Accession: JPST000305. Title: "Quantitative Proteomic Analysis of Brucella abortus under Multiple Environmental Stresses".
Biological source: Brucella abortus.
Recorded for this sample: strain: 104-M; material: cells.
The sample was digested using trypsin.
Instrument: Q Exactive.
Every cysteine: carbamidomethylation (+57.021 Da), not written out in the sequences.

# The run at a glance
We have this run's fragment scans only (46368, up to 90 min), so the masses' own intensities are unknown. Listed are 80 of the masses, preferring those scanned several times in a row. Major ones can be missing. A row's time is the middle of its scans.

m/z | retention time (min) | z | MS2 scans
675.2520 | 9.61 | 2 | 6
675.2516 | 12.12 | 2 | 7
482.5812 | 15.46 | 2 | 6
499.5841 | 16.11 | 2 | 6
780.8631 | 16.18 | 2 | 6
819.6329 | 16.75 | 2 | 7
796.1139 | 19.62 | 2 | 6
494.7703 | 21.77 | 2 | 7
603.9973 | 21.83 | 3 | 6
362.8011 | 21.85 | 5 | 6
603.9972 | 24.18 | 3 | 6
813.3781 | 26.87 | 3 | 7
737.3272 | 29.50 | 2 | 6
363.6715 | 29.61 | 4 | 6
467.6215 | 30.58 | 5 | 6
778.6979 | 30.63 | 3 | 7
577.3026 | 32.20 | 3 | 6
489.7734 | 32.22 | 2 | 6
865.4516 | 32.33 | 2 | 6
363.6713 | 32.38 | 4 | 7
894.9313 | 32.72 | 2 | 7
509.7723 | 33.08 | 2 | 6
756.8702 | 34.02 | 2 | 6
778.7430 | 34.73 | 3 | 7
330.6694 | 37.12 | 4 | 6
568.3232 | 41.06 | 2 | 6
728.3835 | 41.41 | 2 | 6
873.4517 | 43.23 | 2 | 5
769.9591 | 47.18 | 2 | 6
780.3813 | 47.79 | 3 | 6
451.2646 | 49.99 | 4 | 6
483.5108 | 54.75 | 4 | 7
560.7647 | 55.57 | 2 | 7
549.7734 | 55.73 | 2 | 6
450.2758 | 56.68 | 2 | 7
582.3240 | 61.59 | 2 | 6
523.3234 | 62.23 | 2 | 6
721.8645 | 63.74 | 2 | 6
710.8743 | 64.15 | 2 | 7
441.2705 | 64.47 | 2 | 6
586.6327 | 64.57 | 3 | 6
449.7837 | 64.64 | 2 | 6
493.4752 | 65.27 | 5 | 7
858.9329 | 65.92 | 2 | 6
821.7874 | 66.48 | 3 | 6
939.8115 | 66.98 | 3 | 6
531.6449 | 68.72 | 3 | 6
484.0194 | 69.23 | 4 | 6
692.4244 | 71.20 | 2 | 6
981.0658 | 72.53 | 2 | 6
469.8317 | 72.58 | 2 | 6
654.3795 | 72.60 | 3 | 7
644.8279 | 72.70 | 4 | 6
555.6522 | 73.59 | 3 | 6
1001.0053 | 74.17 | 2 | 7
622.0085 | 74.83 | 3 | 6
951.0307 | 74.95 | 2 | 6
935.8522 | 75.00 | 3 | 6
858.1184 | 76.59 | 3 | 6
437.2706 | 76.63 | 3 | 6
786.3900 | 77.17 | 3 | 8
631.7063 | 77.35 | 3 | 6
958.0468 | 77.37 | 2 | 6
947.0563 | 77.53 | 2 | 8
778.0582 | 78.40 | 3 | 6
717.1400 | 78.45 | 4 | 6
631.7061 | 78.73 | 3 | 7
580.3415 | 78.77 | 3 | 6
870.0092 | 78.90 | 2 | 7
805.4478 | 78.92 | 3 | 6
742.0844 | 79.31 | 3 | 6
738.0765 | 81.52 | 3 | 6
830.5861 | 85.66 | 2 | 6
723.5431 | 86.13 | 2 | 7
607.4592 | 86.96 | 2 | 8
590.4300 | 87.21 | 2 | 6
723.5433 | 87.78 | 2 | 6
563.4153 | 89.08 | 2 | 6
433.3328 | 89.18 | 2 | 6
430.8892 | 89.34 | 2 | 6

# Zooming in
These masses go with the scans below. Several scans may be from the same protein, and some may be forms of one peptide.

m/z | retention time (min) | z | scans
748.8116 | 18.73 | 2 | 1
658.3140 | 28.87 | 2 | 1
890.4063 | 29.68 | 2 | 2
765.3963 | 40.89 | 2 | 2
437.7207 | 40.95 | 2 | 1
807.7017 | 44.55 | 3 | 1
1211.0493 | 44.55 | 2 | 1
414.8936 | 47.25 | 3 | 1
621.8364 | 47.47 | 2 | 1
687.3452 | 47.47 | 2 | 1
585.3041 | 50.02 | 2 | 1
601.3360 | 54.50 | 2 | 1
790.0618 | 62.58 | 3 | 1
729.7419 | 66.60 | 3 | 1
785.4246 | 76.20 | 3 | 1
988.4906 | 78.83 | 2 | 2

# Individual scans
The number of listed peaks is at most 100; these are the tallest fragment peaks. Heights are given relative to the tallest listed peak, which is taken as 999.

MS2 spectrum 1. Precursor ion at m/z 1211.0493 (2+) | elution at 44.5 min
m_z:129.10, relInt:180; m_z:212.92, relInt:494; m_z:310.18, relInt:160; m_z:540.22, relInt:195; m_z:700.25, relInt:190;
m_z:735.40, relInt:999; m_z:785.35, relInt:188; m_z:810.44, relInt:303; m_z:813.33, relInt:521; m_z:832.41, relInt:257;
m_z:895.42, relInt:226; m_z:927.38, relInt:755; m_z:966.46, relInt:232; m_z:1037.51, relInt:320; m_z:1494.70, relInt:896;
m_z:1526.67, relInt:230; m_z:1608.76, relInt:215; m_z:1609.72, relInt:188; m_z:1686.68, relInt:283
Candidate: LCEHCLNPTCVAACPSGAIYK (confidence 0.90)
Source protein: NarH, respiratory nitrate reductase, beta subunit (narH, Q577B3)
Peak identities: {"735.40": "y7", "1494.70": "y14", "927.38": "b7", "813.33": "b6", "1037.51": "y10", "1686.68": "b14", "966.46": "y9", "1526.67": "b13", "895.42": "y8", "1608.76": "y15", "540.22": "b4", "700.25": "b5", "785.35": "a6", "129.10": "y1-H2O", "310.18": "y2"}

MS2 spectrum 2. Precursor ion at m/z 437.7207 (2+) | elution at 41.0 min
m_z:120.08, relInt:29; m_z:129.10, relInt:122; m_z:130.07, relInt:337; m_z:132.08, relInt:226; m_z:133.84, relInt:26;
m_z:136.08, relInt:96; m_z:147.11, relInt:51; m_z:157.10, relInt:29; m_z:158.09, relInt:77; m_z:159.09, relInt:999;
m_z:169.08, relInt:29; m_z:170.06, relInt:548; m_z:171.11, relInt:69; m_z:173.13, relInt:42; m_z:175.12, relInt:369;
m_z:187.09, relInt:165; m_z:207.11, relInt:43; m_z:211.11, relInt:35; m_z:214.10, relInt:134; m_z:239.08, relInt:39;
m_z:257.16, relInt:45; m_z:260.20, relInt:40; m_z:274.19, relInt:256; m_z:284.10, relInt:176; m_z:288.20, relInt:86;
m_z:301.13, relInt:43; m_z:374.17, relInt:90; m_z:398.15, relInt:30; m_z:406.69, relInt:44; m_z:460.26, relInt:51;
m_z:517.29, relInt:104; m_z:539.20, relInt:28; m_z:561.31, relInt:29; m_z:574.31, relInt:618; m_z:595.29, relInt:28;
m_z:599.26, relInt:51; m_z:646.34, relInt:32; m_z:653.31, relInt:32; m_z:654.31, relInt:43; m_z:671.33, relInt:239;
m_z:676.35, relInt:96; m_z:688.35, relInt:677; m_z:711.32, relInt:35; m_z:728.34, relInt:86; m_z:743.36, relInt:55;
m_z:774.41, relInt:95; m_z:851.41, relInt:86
Candidate: WNGGWVR (confidence 0.99)
Source protein: NarH, respiratory nitrate reductase, beta subunit (narH, Q577B3)
Peak identities: {"159.09": "immonium W", "688.35": "y6", "574.31": "y5", "175.12": "y1", "274.19": "y2", "671.33": "y6-NH3", "284.10": "b2-NH3", "517.29": "y4", "158.09": "y1-NH3", "460.26": "y3", "257.16": "y2-NH3", "301.13": "b2", "398.15": "b4-NH3"}

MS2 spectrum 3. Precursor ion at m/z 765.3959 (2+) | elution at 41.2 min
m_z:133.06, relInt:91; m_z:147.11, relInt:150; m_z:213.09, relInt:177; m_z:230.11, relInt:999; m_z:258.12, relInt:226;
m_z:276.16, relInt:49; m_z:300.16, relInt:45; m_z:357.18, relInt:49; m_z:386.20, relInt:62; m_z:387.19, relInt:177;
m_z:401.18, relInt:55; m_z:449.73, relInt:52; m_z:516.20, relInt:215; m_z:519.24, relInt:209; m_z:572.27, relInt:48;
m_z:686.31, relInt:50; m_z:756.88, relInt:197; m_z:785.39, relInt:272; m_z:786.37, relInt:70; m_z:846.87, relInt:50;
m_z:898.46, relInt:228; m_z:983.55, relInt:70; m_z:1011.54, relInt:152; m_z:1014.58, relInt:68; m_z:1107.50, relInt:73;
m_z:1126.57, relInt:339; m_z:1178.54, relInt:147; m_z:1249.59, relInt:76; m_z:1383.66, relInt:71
Candidate: REDDGIVLIDQEK (confidence 0.99)
Source protein: NarH, respiratory nitrate reductase, beta subunit (narH, Q577B3)
Peak identities: {"1126.57": "b10", "785.39": "b7", "898.46": "b8", "516.20": "b4", "519.24": "y4", "756.88": "prec-NH3^2", "387.19": "y3-NH3", "1011.54": "b9", "147.11": "y1", "1383.66": "b12", "983.55": "a9", "1014.58": "y9", "386.20": "y3-H2O", "401.18": "b3", "449.73": "b8^2", "686.31": "b6", "276.16": "y2", "357.18": "internal-IDQ"}

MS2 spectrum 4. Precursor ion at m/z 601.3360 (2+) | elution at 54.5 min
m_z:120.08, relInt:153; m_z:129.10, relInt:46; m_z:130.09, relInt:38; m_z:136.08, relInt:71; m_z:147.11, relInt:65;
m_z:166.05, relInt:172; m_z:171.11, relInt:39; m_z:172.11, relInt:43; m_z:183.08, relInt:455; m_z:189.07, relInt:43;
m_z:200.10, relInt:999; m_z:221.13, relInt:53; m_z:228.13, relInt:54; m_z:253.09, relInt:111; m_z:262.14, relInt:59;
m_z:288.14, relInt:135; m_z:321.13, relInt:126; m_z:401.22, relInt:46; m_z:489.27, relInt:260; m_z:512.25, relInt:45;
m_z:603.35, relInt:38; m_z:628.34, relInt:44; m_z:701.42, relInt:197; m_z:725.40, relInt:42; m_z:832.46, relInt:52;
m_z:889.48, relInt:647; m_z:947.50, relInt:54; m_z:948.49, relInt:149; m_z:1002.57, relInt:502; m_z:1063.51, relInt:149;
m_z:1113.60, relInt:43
Candidate: AQIGMVLNLDK (confidence 0.99)
Source protein: NarH, respiratory nitrate reductase, beta subunit (narH, Q577B3)
Peak identities: {"200.10": "b2", "889.48": "y8", "1002.57": "y9", "183.08": "b2-NH3", "489.27": "y4", "701.42": "y6", "288.14": "internal-GMV", "147.11": "y1", "262.14": "y2", "228.13": "internal-LN", "832.46": "y7", "401.22": "internal-IGMV", "129.10": "y1-H2O", "1113.60": "y10-NH3", "172.11": "a2", "189.07": "internal-GM", "171.11": "internal-IG", "130.09": "y1-NH3"}

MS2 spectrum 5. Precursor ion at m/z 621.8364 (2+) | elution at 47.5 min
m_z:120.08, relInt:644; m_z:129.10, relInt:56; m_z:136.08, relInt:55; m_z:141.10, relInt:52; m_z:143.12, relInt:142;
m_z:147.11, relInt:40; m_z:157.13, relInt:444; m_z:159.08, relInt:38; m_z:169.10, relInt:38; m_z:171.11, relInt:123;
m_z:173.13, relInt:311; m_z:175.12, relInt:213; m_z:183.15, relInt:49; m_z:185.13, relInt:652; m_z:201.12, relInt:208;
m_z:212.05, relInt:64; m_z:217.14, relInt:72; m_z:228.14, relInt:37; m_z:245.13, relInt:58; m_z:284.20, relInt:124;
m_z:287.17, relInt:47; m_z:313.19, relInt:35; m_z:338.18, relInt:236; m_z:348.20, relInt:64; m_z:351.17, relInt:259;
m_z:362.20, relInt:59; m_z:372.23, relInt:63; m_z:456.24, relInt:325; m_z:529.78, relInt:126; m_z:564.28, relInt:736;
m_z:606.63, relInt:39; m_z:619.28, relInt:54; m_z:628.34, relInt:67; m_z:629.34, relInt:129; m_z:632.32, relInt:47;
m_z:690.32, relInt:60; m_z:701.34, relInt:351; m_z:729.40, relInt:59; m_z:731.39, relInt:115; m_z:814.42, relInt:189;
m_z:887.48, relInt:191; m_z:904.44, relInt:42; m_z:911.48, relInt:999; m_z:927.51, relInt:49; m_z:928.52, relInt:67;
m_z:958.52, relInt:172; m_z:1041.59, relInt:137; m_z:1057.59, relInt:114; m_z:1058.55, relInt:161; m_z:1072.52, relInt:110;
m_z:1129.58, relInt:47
Candidate: IAFPLHPEYR (confidence 0.99)
Source protein: NarH, respiratory nitrate reductase, beta subunit (narH, Q577B3)
Peak identities: {"911.48": "y7", "564.28": "y4", "185.13": "b2", "120.08": "immonium F", "157.13": "a2", "701.34": "y5", "456.24": "y7^2", "351.17": "y5^2", "338.18": "y2", "175.12": "y1", "887.48": "b8-H2O", "814.42": "y6", "1058.55": "y8", "529.78": "y8^2", "217.14": "internal-FP-CO", "348.20": "internal-PLH", "245.13": "internal-FP", "136.08": "immonium Y", "1129.58": "y9"}
Likely co-fragmented peptide: AIVAGVVEDQLK, charge 2, m/z 621.36; its peaks: y1 147.11, b3 284.20, y6 731.39, y9 958.52, y10 1057.59

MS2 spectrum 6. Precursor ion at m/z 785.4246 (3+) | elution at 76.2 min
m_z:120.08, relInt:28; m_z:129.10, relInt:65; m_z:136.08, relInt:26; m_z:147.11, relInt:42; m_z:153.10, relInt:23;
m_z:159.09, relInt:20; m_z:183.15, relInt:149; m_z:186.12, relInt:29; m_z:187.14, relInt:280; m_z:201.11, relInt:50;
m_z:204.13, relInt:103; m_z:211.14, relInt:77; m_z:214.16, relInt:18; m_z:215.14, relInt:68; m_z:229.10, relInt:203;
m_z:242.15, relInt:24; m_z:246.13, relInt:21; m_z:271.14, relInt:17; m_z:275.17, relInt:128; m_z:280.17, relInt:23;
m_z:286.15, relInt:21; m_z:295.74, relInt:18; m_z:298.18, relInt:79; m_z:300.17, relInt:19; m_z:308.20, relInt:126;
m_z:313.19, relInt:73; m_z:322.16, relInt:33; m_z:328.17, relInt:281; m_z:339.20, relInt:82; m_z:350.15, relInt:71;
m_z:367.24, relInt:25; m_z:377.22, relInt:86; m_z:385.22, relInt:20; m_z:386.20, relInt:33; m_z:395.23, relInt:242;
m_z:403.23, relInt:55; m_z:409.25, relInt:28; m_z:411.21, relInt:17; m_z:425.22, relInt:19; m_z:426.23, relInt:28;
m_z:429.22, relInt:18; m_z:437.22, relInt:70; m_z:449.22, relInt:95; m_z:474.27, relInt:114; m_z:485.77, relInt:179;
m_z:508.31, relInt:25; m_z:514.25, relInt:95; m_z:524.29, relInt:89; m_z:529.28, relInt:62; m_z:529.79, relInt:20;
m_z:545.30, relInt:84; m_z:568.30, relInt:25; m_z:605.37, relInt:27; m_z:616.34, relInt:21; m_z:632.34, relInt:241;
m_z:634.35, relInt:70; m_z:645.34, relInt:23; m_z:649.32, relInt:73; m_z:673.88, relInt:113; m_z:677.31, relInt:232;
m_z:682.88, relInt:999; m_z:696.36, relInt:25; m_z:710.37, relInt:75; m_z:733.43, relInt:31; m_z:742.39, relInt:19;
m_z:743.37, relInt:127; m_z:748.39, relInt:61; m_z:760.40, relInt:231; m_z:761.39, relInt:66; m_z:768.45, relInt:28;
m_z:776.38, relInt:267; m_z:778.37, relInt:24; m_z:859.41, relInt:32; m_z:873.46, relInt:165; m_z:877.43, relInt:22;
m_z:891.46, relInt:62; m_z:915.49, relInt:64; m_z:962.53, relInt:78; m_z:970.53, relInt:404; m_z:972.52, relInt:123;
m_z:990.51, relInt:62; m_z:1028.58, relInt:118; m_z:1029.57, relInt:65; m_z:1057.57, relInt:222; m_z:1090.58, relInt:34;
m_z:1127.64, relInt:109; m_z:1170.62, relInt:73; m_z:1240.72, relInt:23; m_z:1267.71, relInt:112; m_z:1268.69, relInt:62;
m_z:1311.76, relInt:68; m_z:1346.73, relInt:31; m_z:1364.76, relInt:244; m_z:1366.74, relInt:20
Candidate: TLPMVWYVPPLSPLQSAAQAGK (confidence 0.99)
Source protein: NarH, respiratory nitrate reductase, beta subunit (narH, Q577B3)
Peak identities: {"682.88": "y14^2", "970.53": "y10", "328.17": "internal-PMV", "187.14": "a2", "776.38": "internal-PMVWYV", "1364.76": "y14", "395.23": "internal-PPLS", "632.34": "y7", "677.31": "internal-PMVWY", "760.40": "y8", "1057.57": "y11", "229.10": "internal-PM", "485.77": "y10^2", "183.15": "internal-LP-CO", "275.17": "y3", "743.37": "y8-NH3", "308.20": "internal-PPL", "474.27": "y5", "673.88": "y14-H2O^2", "1267.71": "y13", "204.13": "y2", "514.25": "internal-PMVW", "449.22": "internal-VWY", "524.29": "b5-H2O", "545.30": "y6", "339.20": "internal-PLQ", "298.18": "internal-PLS", "211.14": "internal-LP", "710.37": "b6-H2O", "350.15": "internal-WY", "634.35": "y13^2", "215.14": "b2", "129.10": "y1-H2O", "990.51": "b8", "891.46": "b7", "529.28": "y11^2", "403.23": "y4", "201.11": "internal-PM-CO", "386.20": "y4-NH3", "322.16": "internal-WY-CO", "1346.73": "y14-H2O", "186.12": "y2-H2O", "605.37": "internal-PPLSPL", "136.08": "immonium Y", "508.31": "internal-PLSPL", "242.15": "internal-LQ", "280.17": "internal-PLS-H2O", "286.15": "internal-VW", "159.09": "immonium W", "1366.74": "b12-H2O", "742.39": "y8-H2O", "425.22": "b4-H2O", "214.16": "internal-LQ-CO", "271.14": "internal-AAQ"}

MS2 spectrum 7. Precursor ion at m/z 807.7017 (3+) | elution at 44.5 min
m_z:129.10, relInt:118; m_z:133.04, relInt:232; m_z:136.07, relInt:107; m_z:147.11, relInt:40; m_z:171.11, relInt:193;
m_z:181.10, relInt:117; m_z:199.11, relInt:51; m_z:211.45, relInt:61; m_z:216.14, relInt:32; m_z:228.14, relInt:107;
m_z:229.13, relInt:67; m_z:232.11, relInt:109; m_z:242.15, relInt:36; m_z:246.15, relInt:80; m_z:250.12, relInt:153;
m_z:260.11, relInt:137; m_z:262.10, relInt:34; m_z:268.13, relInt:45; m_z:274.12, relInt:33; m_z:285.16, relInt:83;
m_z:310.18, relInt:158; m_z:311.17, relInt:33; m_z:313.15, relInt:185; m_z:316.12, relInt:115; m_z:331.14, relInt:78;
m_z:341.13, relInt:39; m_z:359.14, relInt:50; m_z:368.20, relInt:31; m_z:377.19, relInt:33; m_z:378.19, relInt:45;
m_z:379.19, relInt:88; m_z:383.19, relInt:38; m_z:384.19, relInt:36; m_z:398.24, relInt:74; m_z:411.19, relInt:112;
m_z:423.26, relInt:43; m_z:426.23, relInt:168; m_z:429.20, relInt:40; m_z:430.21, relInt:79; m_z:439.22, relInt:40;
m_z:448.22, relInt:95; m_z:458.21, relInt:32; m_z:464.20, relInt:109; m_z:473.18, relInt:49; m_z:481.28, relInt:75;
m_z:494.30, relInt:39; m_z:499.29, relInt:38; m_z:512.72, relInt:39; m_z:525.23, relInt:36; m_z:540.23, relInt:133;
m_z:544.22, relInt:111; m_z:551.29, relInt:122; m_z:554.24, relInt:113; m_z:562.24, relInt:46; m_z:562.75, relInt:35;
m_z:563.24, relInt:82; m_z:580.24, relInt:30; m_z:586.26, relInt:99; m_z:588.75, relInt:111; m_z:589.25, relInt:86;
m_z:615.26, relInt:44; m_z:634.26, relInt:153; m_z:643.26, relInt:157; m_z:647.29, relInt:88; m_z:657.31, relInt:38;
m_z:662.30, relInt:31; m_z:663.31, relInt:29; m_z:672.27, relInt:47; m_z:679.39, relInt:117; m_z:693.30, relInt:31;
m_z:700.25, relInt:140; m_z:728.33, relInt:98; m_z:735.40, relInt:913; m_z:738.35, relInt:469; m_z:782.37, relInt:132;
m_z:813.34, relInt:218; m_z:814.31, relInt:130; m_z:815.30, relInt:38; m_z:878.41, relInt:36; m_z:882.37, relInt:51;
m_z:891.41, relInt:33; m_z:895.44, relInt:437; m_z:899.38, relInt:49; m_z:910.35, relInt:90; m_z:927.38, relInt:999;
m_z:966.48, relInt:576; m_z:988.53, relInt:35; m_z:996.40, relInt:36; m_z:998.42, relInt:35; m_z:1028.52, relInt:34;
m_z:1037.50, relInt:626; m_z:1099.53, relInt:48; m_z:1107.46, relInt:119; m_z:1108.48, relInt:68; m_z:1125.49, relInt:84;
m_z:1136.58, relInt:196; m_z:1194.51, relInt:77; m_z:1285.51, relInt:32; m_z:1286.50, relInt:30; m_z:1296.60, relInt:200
Same neutral mass as scan 1, in a different charge state and at about the same time. The peaks in common include that scan's b5, b6, b7, y2, y7, y8, y9 and y10.
Candidate: LCEHCLNPTCVAACPSGAIYK (confidence 0.99)
Source protein: NarH, respiratory nitrate reductase, beta subunit (narH, Q577B3)
Peak identities: {"927.38": "b7", "735.40": "y7", "1037.50": "y10", "966.48": "y9", "895.44": "y8", "133.04": "immonium C(cam)", "813.34": "b6", "1296.60": "y12", "1136.58": "y11", "171.11": "internal-VA", "313.15": "internal-NPT", "426.23": "internal-LNPT", "310.18": "y2", "643.26": "b10^2", "634.26": "b10-H2O^2", "700.25": "b5", "260.11": "internal-CV", "540.23": "b4", "1107.46": "b9-H2O", "129.10": "y1-H2O", "181.10": "internal-PT-H2O", "554.24": "b9-H2O^2", "232.11": "internal-CV-CO", "464.20": "b7^2", "228.14": "internal-LN", "448.22": "y8^2", "910.35": "b7-NH3", "1125.49": "b9", "563.24": "b9^2", "331.14": "internal-CVA", "199.11": "internal-PT", "359.14": "internal-PTC", "473.18": "internal-NPTC", "899.38": "a7", "423.26": "y3", "147.11": "y1", "439.22": "y8-H2O^2", "512.72": "b8^2", "341.13": "internal-PTC-H2O", "494.30": "y4", "878.41": "y8-NH3", "525.23": "internal-HCLN", "242.15": "internal-VAA", "274.12": "b2", "1285.51": "b10", "458.21": "internal-PTCV", "368.20": "y7^2"}

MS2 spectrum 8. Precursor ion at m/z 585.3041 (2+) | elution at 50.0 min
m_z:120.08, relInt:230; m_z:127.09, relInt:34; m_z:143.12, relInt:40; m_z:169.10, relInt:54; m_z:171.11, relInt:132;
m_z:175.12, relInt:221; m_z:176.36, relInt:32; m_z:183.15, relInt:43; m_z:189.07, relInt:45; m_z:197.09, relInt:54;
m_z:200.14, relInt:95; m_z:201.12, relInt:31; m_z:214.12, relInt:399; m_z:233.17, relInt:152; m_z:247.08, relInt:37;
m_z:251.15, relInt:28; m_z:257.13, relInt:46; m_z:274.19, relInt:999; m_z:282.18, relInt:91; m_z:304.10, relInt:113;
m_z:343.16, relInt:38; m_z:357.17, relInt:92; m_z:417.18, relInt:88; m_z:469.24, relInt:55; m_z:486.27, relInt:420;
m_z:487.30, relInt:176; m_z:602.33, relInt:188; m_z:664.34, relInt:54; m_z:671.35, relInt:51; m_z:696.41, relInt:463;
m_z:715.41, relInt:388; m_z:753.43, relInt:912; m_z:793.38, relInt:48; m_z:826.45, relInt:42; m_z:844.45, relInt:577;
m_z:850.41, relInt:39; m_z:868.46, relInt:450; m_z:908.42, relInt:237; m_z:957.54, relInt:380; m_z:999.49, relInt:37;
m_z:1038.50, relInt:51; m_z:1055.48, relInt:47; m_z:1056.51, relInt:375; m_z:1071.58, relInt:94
Candidate: LGMDGPLPDVR (confidence 0.99)
Source protein: NarH, respiratory nitrate reductase, beta subunit (narH, Q577B3)
Peak identities: {"274.19": "y2", "753.43": "y7", "696.41": "y6", "868.46": "y8", "486.27": "y4", "1056.51": "y10", "175.12": "y1", "171.11": "b2", "304.10": "internal-GMD", "417.18": "b4", "469.24": "y4-NH3", "1038.50": "y10-H2O", "189.07": "internal-GM", "143.12": "a2", "247.08": "internal-MD", "999.49": "y9"}
Likely co-fragmented peptide: VNIEIDQLAR, charge 2, m/z 585.83; its peaks: b2 214.12, y4 487.30, y5 602.33, y6 715.41, y7 844.45, y8 957.54, y9 1071.58

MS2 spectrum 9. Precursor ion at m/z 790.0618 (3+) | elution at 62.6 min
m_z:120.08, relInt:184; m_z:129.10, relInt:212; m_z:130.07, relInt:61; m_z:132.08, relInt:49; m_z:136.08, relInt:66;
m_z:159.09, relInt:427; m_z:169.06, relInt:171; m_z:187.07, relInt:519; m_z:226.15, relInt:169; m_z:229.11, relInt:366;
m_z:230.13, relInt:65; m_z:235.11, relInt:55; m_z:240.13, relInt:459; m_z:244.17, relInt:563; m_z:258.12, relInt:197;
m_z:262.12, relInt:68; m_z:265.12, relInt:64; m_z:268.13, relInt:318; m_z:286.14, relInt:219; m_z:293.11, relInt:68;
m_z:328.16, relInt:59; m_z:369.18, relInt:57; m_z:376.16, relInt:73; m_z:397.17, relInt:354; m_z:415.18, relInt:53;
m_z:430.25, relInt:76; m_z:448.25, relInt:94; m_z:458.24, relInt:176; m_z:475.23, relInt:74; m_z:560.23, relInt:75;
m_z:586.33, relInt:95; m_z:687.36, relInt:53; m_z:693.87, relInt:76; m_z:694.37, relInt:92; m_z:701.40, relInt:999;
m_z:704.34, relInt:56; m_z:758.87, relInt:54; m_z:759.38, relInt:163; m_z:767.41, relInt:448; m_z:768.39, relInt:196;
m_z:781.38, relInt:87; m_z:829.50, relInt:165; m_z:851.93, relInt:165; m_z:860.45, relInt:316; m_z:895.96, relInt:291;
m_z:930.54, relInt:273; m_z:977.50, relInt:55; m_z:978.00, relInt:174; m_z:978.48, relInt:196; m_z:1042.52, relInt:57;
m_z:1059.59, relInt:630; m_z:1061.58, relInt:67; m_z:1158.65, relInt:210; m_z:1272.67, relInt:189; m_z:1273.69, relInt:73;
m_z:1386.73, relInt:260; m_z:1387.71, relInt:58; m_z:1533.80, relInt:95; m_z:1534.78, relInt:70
Candidate: EGVEYAWFNNVETKPGVGFPK (confidence 0.99)
Source protein: NarH, respiratory nitrate reductase, beta subunit (narH, Q577B3)
Peak identities: {"701.40": "y7", "1059.59": "y10", "244.17": "y2", "187.07": "b2", "767.41": "y14^2", "159.09": "immonium W", "397.17": "b4-H2O", "268.13": "b3-H2O", "860.45": "y15^2", "895.96": "y16^2", "930.54": "y9", "1386.73": "y13", "286.14": "b3", "129.10": "y1-H2O", "1158.65": "y11", "258.12": "internal-AW", "120.08": "immonium F", "458.24": "internal-PGVGF", "169.06": "b2-H2O", "226.15": "y2-H2O", "829.50": "y8", "851.93": "y15-NH3^2", "1533.80": "y14", "448.25": "y4", "694.37": "y13^2 M+1", "693.87": "y13^2", "430.25": "y4-H2O", "560.23": "b5-H2O", "475.23": "internal-FNNV", "376.16": "internal-FNN", "293.11": "internal-EY", "262.12": "internal-FN", "136.08": "immonium Y", "230.13": "internal-AW-CO", "265.12": "internal-EY-CO", "328.16": "internal-NNV", "235.11": "internal-YA", "977.50": "y17^2", "415.18": "b4"}

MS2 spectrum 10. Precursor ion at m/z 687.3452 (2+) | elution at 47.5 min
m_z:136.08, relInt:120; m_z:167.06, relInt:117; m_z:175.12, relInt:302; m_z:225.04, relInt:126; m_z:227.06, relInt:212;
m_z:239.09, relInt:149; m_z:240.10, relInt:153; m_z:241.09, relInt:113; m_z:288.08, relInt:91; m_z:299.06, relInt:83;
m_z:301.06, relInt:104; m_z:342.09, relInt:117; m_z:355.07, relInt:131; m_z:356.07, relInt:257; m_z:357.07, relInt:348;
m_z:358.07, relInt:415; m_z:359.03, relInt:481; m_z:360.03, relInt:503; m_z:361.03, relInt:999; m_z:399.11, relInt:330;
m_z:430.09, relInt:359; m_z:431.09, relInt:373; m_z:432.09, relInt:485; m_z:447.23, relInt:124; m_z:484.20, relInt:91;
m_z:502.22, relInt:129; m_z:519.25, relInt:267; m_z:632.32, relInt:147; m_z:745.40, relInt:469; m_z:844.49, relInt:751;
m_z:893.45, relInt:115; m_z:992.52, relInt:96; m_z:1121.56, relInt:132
Candidate: EDDGIVLIDQEK (confidence 0.90)
Source protein: NarH, respiratory nitrate reductase, beta subunit (narH, Q577B3)
Peak identities: {"844.49": "y7", "745.40": "y6", "399.11": "b4-H2O", "519.25": "y4", "632.32": "y5", "502.22": "y4-NH3", "342.09": "b3-H2O", "288.08": "internal-DDG"}

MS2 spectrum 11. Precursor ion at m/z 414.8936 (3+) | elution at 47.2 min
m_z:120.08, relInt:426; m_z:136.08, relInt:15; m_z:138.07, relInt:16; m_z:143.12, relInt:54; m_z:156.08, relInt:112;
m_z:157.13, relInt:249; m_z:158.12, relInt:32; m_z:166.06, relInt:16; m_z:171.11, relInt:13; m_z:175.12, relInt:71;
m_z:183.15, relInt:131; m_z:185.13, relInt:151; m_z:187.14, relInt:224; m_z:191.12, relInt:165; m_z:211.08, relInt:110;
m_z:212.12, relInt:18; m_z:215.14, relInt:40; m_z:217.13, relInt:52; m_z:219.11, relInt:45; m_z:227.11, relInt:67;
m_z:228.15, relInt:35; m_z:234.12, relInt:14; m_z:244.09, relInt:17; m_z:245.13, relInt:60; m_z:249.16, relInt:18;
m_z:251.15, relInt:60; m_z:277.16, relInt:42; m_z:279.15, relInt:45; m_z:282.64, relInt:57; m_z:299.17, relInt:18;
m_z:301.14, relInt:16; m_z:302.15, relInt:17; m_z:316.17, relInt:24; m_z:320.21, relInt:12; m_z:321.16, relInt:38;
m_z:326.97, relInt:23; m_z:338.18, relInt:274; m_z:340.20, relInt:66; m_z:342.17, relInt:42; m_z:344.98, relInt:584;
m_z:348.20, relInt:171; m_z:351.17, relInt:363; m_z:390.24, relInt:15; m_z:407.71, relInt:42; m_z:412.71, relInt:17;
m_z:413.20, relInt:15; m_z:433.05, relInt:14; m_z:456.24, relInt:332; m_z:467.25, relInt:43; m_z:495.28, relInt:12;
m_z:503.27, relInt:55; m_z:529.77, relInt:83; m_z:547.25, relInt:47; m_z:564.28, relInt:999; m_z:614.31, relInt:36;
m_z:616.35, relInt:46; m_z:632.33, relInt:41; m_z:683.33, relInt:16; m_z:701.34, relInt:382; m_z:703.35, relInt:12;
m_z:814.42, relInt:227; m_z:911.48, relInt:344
Same neutral mass as scan 5, in a different charge state and at about the same time. Recurring here: that scan's y2, y4, y5, y5^2, y6, y7, y7^2 and y8^2.
Candidate: IAFPLHPEYR (confidence 0.99)
Source protein: NarH, respiratory nitrate reductase, beta subunit (narH, Q577B3)
Peak identities: {"564.28": "y4", "120.08": "immonium F", "701.34": "y5", "351.17": "y5^2", "911.48": "y7", "456.24": "y7^2", "338.18": "y2", "157.13": "a2", "814.42": "y6", "348.20": "internal-PLH", "191.12": "internal-AF-CO", "185.13": "b2", "529.77": "y8^2", "175.12": "y1", "340.20": "b6^2", "245.13": "internal-FP", "251.15": "internal-LH", "282.64": "y4^2", "217.13": "internal-FP-CO", "547.25": "y4-NH3", "219.11": "internal-AF", "407.71": "y6^2", "342.17": "y5-H2O^2", "321.16": "y2-NH3", "316.17": "internal-AFP", "683.33": "y5-H2O", "136.08": "immonium Y", "495.28": "internal-FPLH"}

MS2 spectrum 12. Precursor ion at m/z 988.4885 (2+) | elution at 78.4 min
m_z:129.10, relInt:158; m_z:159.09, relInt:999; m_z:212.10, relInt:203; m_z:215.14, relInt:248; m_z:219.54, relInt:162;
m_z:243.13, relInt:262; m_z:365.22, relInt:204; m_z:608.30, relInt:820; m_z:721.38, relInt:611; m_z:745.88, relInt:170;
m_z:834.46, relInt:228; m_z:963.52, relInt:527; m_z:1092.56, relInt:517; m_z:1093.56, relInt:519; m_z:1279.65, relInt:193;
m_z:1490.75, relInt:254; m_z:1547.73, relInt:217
Candidate: IEWGPNWEEILGGEFAK at M+1 (confidence 0.90)
Source protein: NarH, respiratory nitrate reductase, beta subunit (narH, Q577B3)
Peak identities: {"159.09": "immonium W", "608.30": "y6", "721.38": "y7", "963.52": "y9", "1093.56": "y10 M+1", "1092.56": "y10", "243.13": "b2", "215.14": "a2", "834.46": "y8", "365.22": "y3", "212.10": "internal-PN", "129.10": "y1-H2O"}

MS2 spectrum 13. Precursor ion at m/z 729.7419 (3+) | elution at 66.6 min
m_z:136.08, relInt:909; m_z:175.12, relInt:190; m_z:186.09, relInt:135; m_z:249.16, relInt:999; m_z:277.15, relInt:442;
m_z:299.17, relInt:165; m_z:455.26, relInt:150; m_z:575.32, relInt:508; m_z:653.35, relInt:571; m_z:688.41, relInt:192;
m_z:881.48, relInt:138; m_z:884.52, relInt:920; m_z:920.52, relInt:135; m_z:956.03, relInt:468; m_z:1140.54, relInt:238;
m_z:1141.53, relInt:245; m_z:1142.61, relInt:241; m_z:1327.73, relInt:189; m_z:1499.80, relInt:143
Candidate: YLANLLTAGKEEPVISALER (confidence 0.90)
Source protein: NarH, respiratory nitrate reductase, beta subunit (narH, Q577B3)
Peak identities: {"249.16": "a2", "884.52": "y8", "136.08": "immonium Y", "575.32": "b5", "956.03": "y18^2", "277.15": "b2", "1142.61": "y10", "688.41": "b6", "175.12": "y1", "1327.73": "y12", "299.17": "internal-LAN", "1499.80": "b14", "920.52": "y17^2", "186.09": "internal-AN"}

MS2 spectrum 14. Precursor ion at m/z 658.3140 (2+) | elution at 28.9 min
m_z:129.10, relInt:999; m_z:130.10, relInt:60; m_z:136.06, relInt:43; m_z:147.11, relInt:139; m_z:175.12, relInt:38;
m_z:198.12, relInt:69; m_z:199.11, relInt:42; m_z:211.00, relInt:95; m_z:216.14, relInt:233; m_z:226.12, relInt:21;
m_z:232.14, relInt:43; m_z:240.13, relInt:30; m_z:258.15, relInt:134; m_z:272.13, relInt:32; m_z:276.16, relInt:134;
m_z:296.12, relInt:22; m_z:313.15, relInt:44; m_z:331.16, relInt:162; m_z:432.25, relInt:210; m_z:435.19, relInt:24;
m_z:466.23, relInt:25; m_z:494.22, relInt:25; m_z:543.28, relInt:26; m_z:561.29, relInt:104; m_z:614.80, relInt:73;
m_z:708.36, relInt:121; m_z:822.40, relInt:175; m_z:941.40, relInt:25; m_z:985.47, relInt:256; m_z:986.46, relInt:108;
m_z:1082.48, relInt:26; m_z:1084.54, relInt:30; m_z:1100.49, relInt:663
Candidate: SKDYNFEGVEK (confidence 0.99)
Source protein: NarH, respiratory nitrate reductase, beta subunit (narH, Q577B3)
Peak identities: {"129.10": "y1-H2O", "1100.49": "y9", "985.47": "y8", "216.14": "b2", "432.25": "y4", "822.40": "y7", "331.16": "b3", "147.11": "y1", "258.15": "y2-H2O", "276.16": "y2", "708.36": "y6", "561.29": "y5", "614.80": "y10^2", "198.12": "b2-H2O", "313.15": "b3-H2O", "199.11": "b2-NH3", "1082.48": "y9-H2O", "543.28": "y5-H2O", "466.23": "a4", "494.22": "b4", "941.40": "b8", "296.12": "b5-NH3^2"}

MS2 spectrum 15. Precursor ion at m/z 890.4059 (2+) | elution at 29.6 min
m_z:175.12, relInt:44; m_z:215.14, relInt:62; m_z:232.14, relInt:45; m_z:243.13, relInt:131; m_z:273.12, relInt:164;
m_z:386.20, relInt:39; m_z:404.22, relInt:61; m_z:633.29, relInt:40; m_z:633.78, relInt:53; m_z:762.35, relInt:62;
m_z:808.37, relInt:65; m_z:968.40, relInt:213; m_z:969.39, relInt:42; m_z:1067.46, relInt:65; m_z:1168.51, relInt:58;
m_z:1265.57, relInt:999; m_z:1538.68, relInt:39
Candidate: IESGQPTVCSETCVGR (confidence 0.99)
Source protein: NarH, respiratory nitrate reductase, beta subunit (narH, Q577B3)
Peak identities: {"1265.57": "y11", "968.40": "y8", "273.12": "internal-SGQ", "243.13": "b2", "1067.46": "y9", "808.37": "y7", "215.14": "a2", "1168.51": "y10", "232.14": "y2", "175.12": "y1", "633.29": "y11^2"}

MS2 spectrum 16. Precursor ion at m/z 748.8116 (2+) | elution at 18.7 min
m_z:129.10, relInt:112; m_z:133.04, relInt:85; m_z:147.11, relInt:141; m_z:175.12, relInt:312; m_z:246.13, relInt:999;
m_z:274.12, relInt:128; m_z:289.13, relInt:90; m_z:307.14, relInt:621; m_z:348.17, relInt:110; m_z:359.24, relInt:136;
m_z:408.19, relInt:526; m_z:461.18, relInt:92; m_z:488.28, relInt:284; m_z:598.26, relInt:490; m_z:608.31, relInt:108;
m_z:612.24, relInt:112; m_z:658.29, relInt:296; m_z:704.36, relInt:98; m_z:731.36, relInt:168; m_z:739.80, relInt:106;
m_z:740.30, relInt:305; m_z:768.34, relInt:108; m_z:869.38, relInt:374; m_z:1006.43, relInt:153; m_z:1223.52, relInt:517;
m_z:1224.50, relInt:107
Candidate: CIGCHTCSITCK (confidence 0.99)
Source protein: NarH, respiratory nitrate reductase, beta subunit (narH, Q577B3)
Peak identities: {"246.13": "a2", "307.14": "y2", "408.19": "y3", "869.38": "y7", "740.30": "prec-NH3^2", "1006.43": "y8", "147.11": "y1", "274.12": "b2", "129.10": "y1-H2O", "612.24": "y10^2", "608.31": "y5", "768.34": "y6", "739.80": "prec-H2O^2", "289.13": "y2-H2O", "133.04": "a1"}

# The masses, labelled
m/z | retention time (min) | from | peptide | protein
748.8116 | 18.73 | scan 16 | CIGCHTCSITCK | narH
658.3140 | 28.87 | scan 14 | SKDYNFEGVEK | narH
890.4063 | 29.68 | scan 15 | IESGQPTVCSETCVGR | narH
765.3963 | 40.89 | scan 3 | REDDGIVLIDQEK | narH
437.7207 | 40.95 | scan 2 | WNGGWVR | narH
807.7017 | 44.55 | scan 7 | LCEHCLNPTCVAACPSGAIYK | narH
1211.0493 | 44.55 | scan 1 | LCEHCLNPTCVAACPSGAIYK | narH
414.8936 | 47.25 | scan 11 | IAFPLHPEYR | narH
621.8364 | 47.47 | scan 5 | IAFPLHPEYR | narH
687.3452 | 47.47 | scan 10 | EDDGIVLIDQEK | narH
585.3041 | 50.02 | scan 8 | LGMDGPLPDVR | narH
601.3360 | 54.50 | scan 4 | AQIGMVLNLDK | narH
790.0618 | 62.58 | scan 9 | EGVEYAWFNNVETKPGVGFPK | narH
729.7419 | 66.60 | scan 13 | YLANLLTAGKEEPVISALER | narH
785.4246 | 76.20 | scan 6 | TLPMVWYVPPLSPLQSAAQAGK | narH
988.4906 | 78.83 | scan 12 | IEWGPNWEEILGGEFAK at M+1 | narH

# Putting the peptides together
- Scans 1, 2, 3, 4, 5, 6, 7, 8, 9, 10, 11, 12, 13, 14, 15 and 16: 14 peptides of NarH, respiratory nitrate reductase, beta subunit (narH, Q577B3). These scans cover residues 5-27, 34-54, 62-68, 137-153, 155-165, 182-215, 250-265, 338-380 and 388-407 of its 512 residues.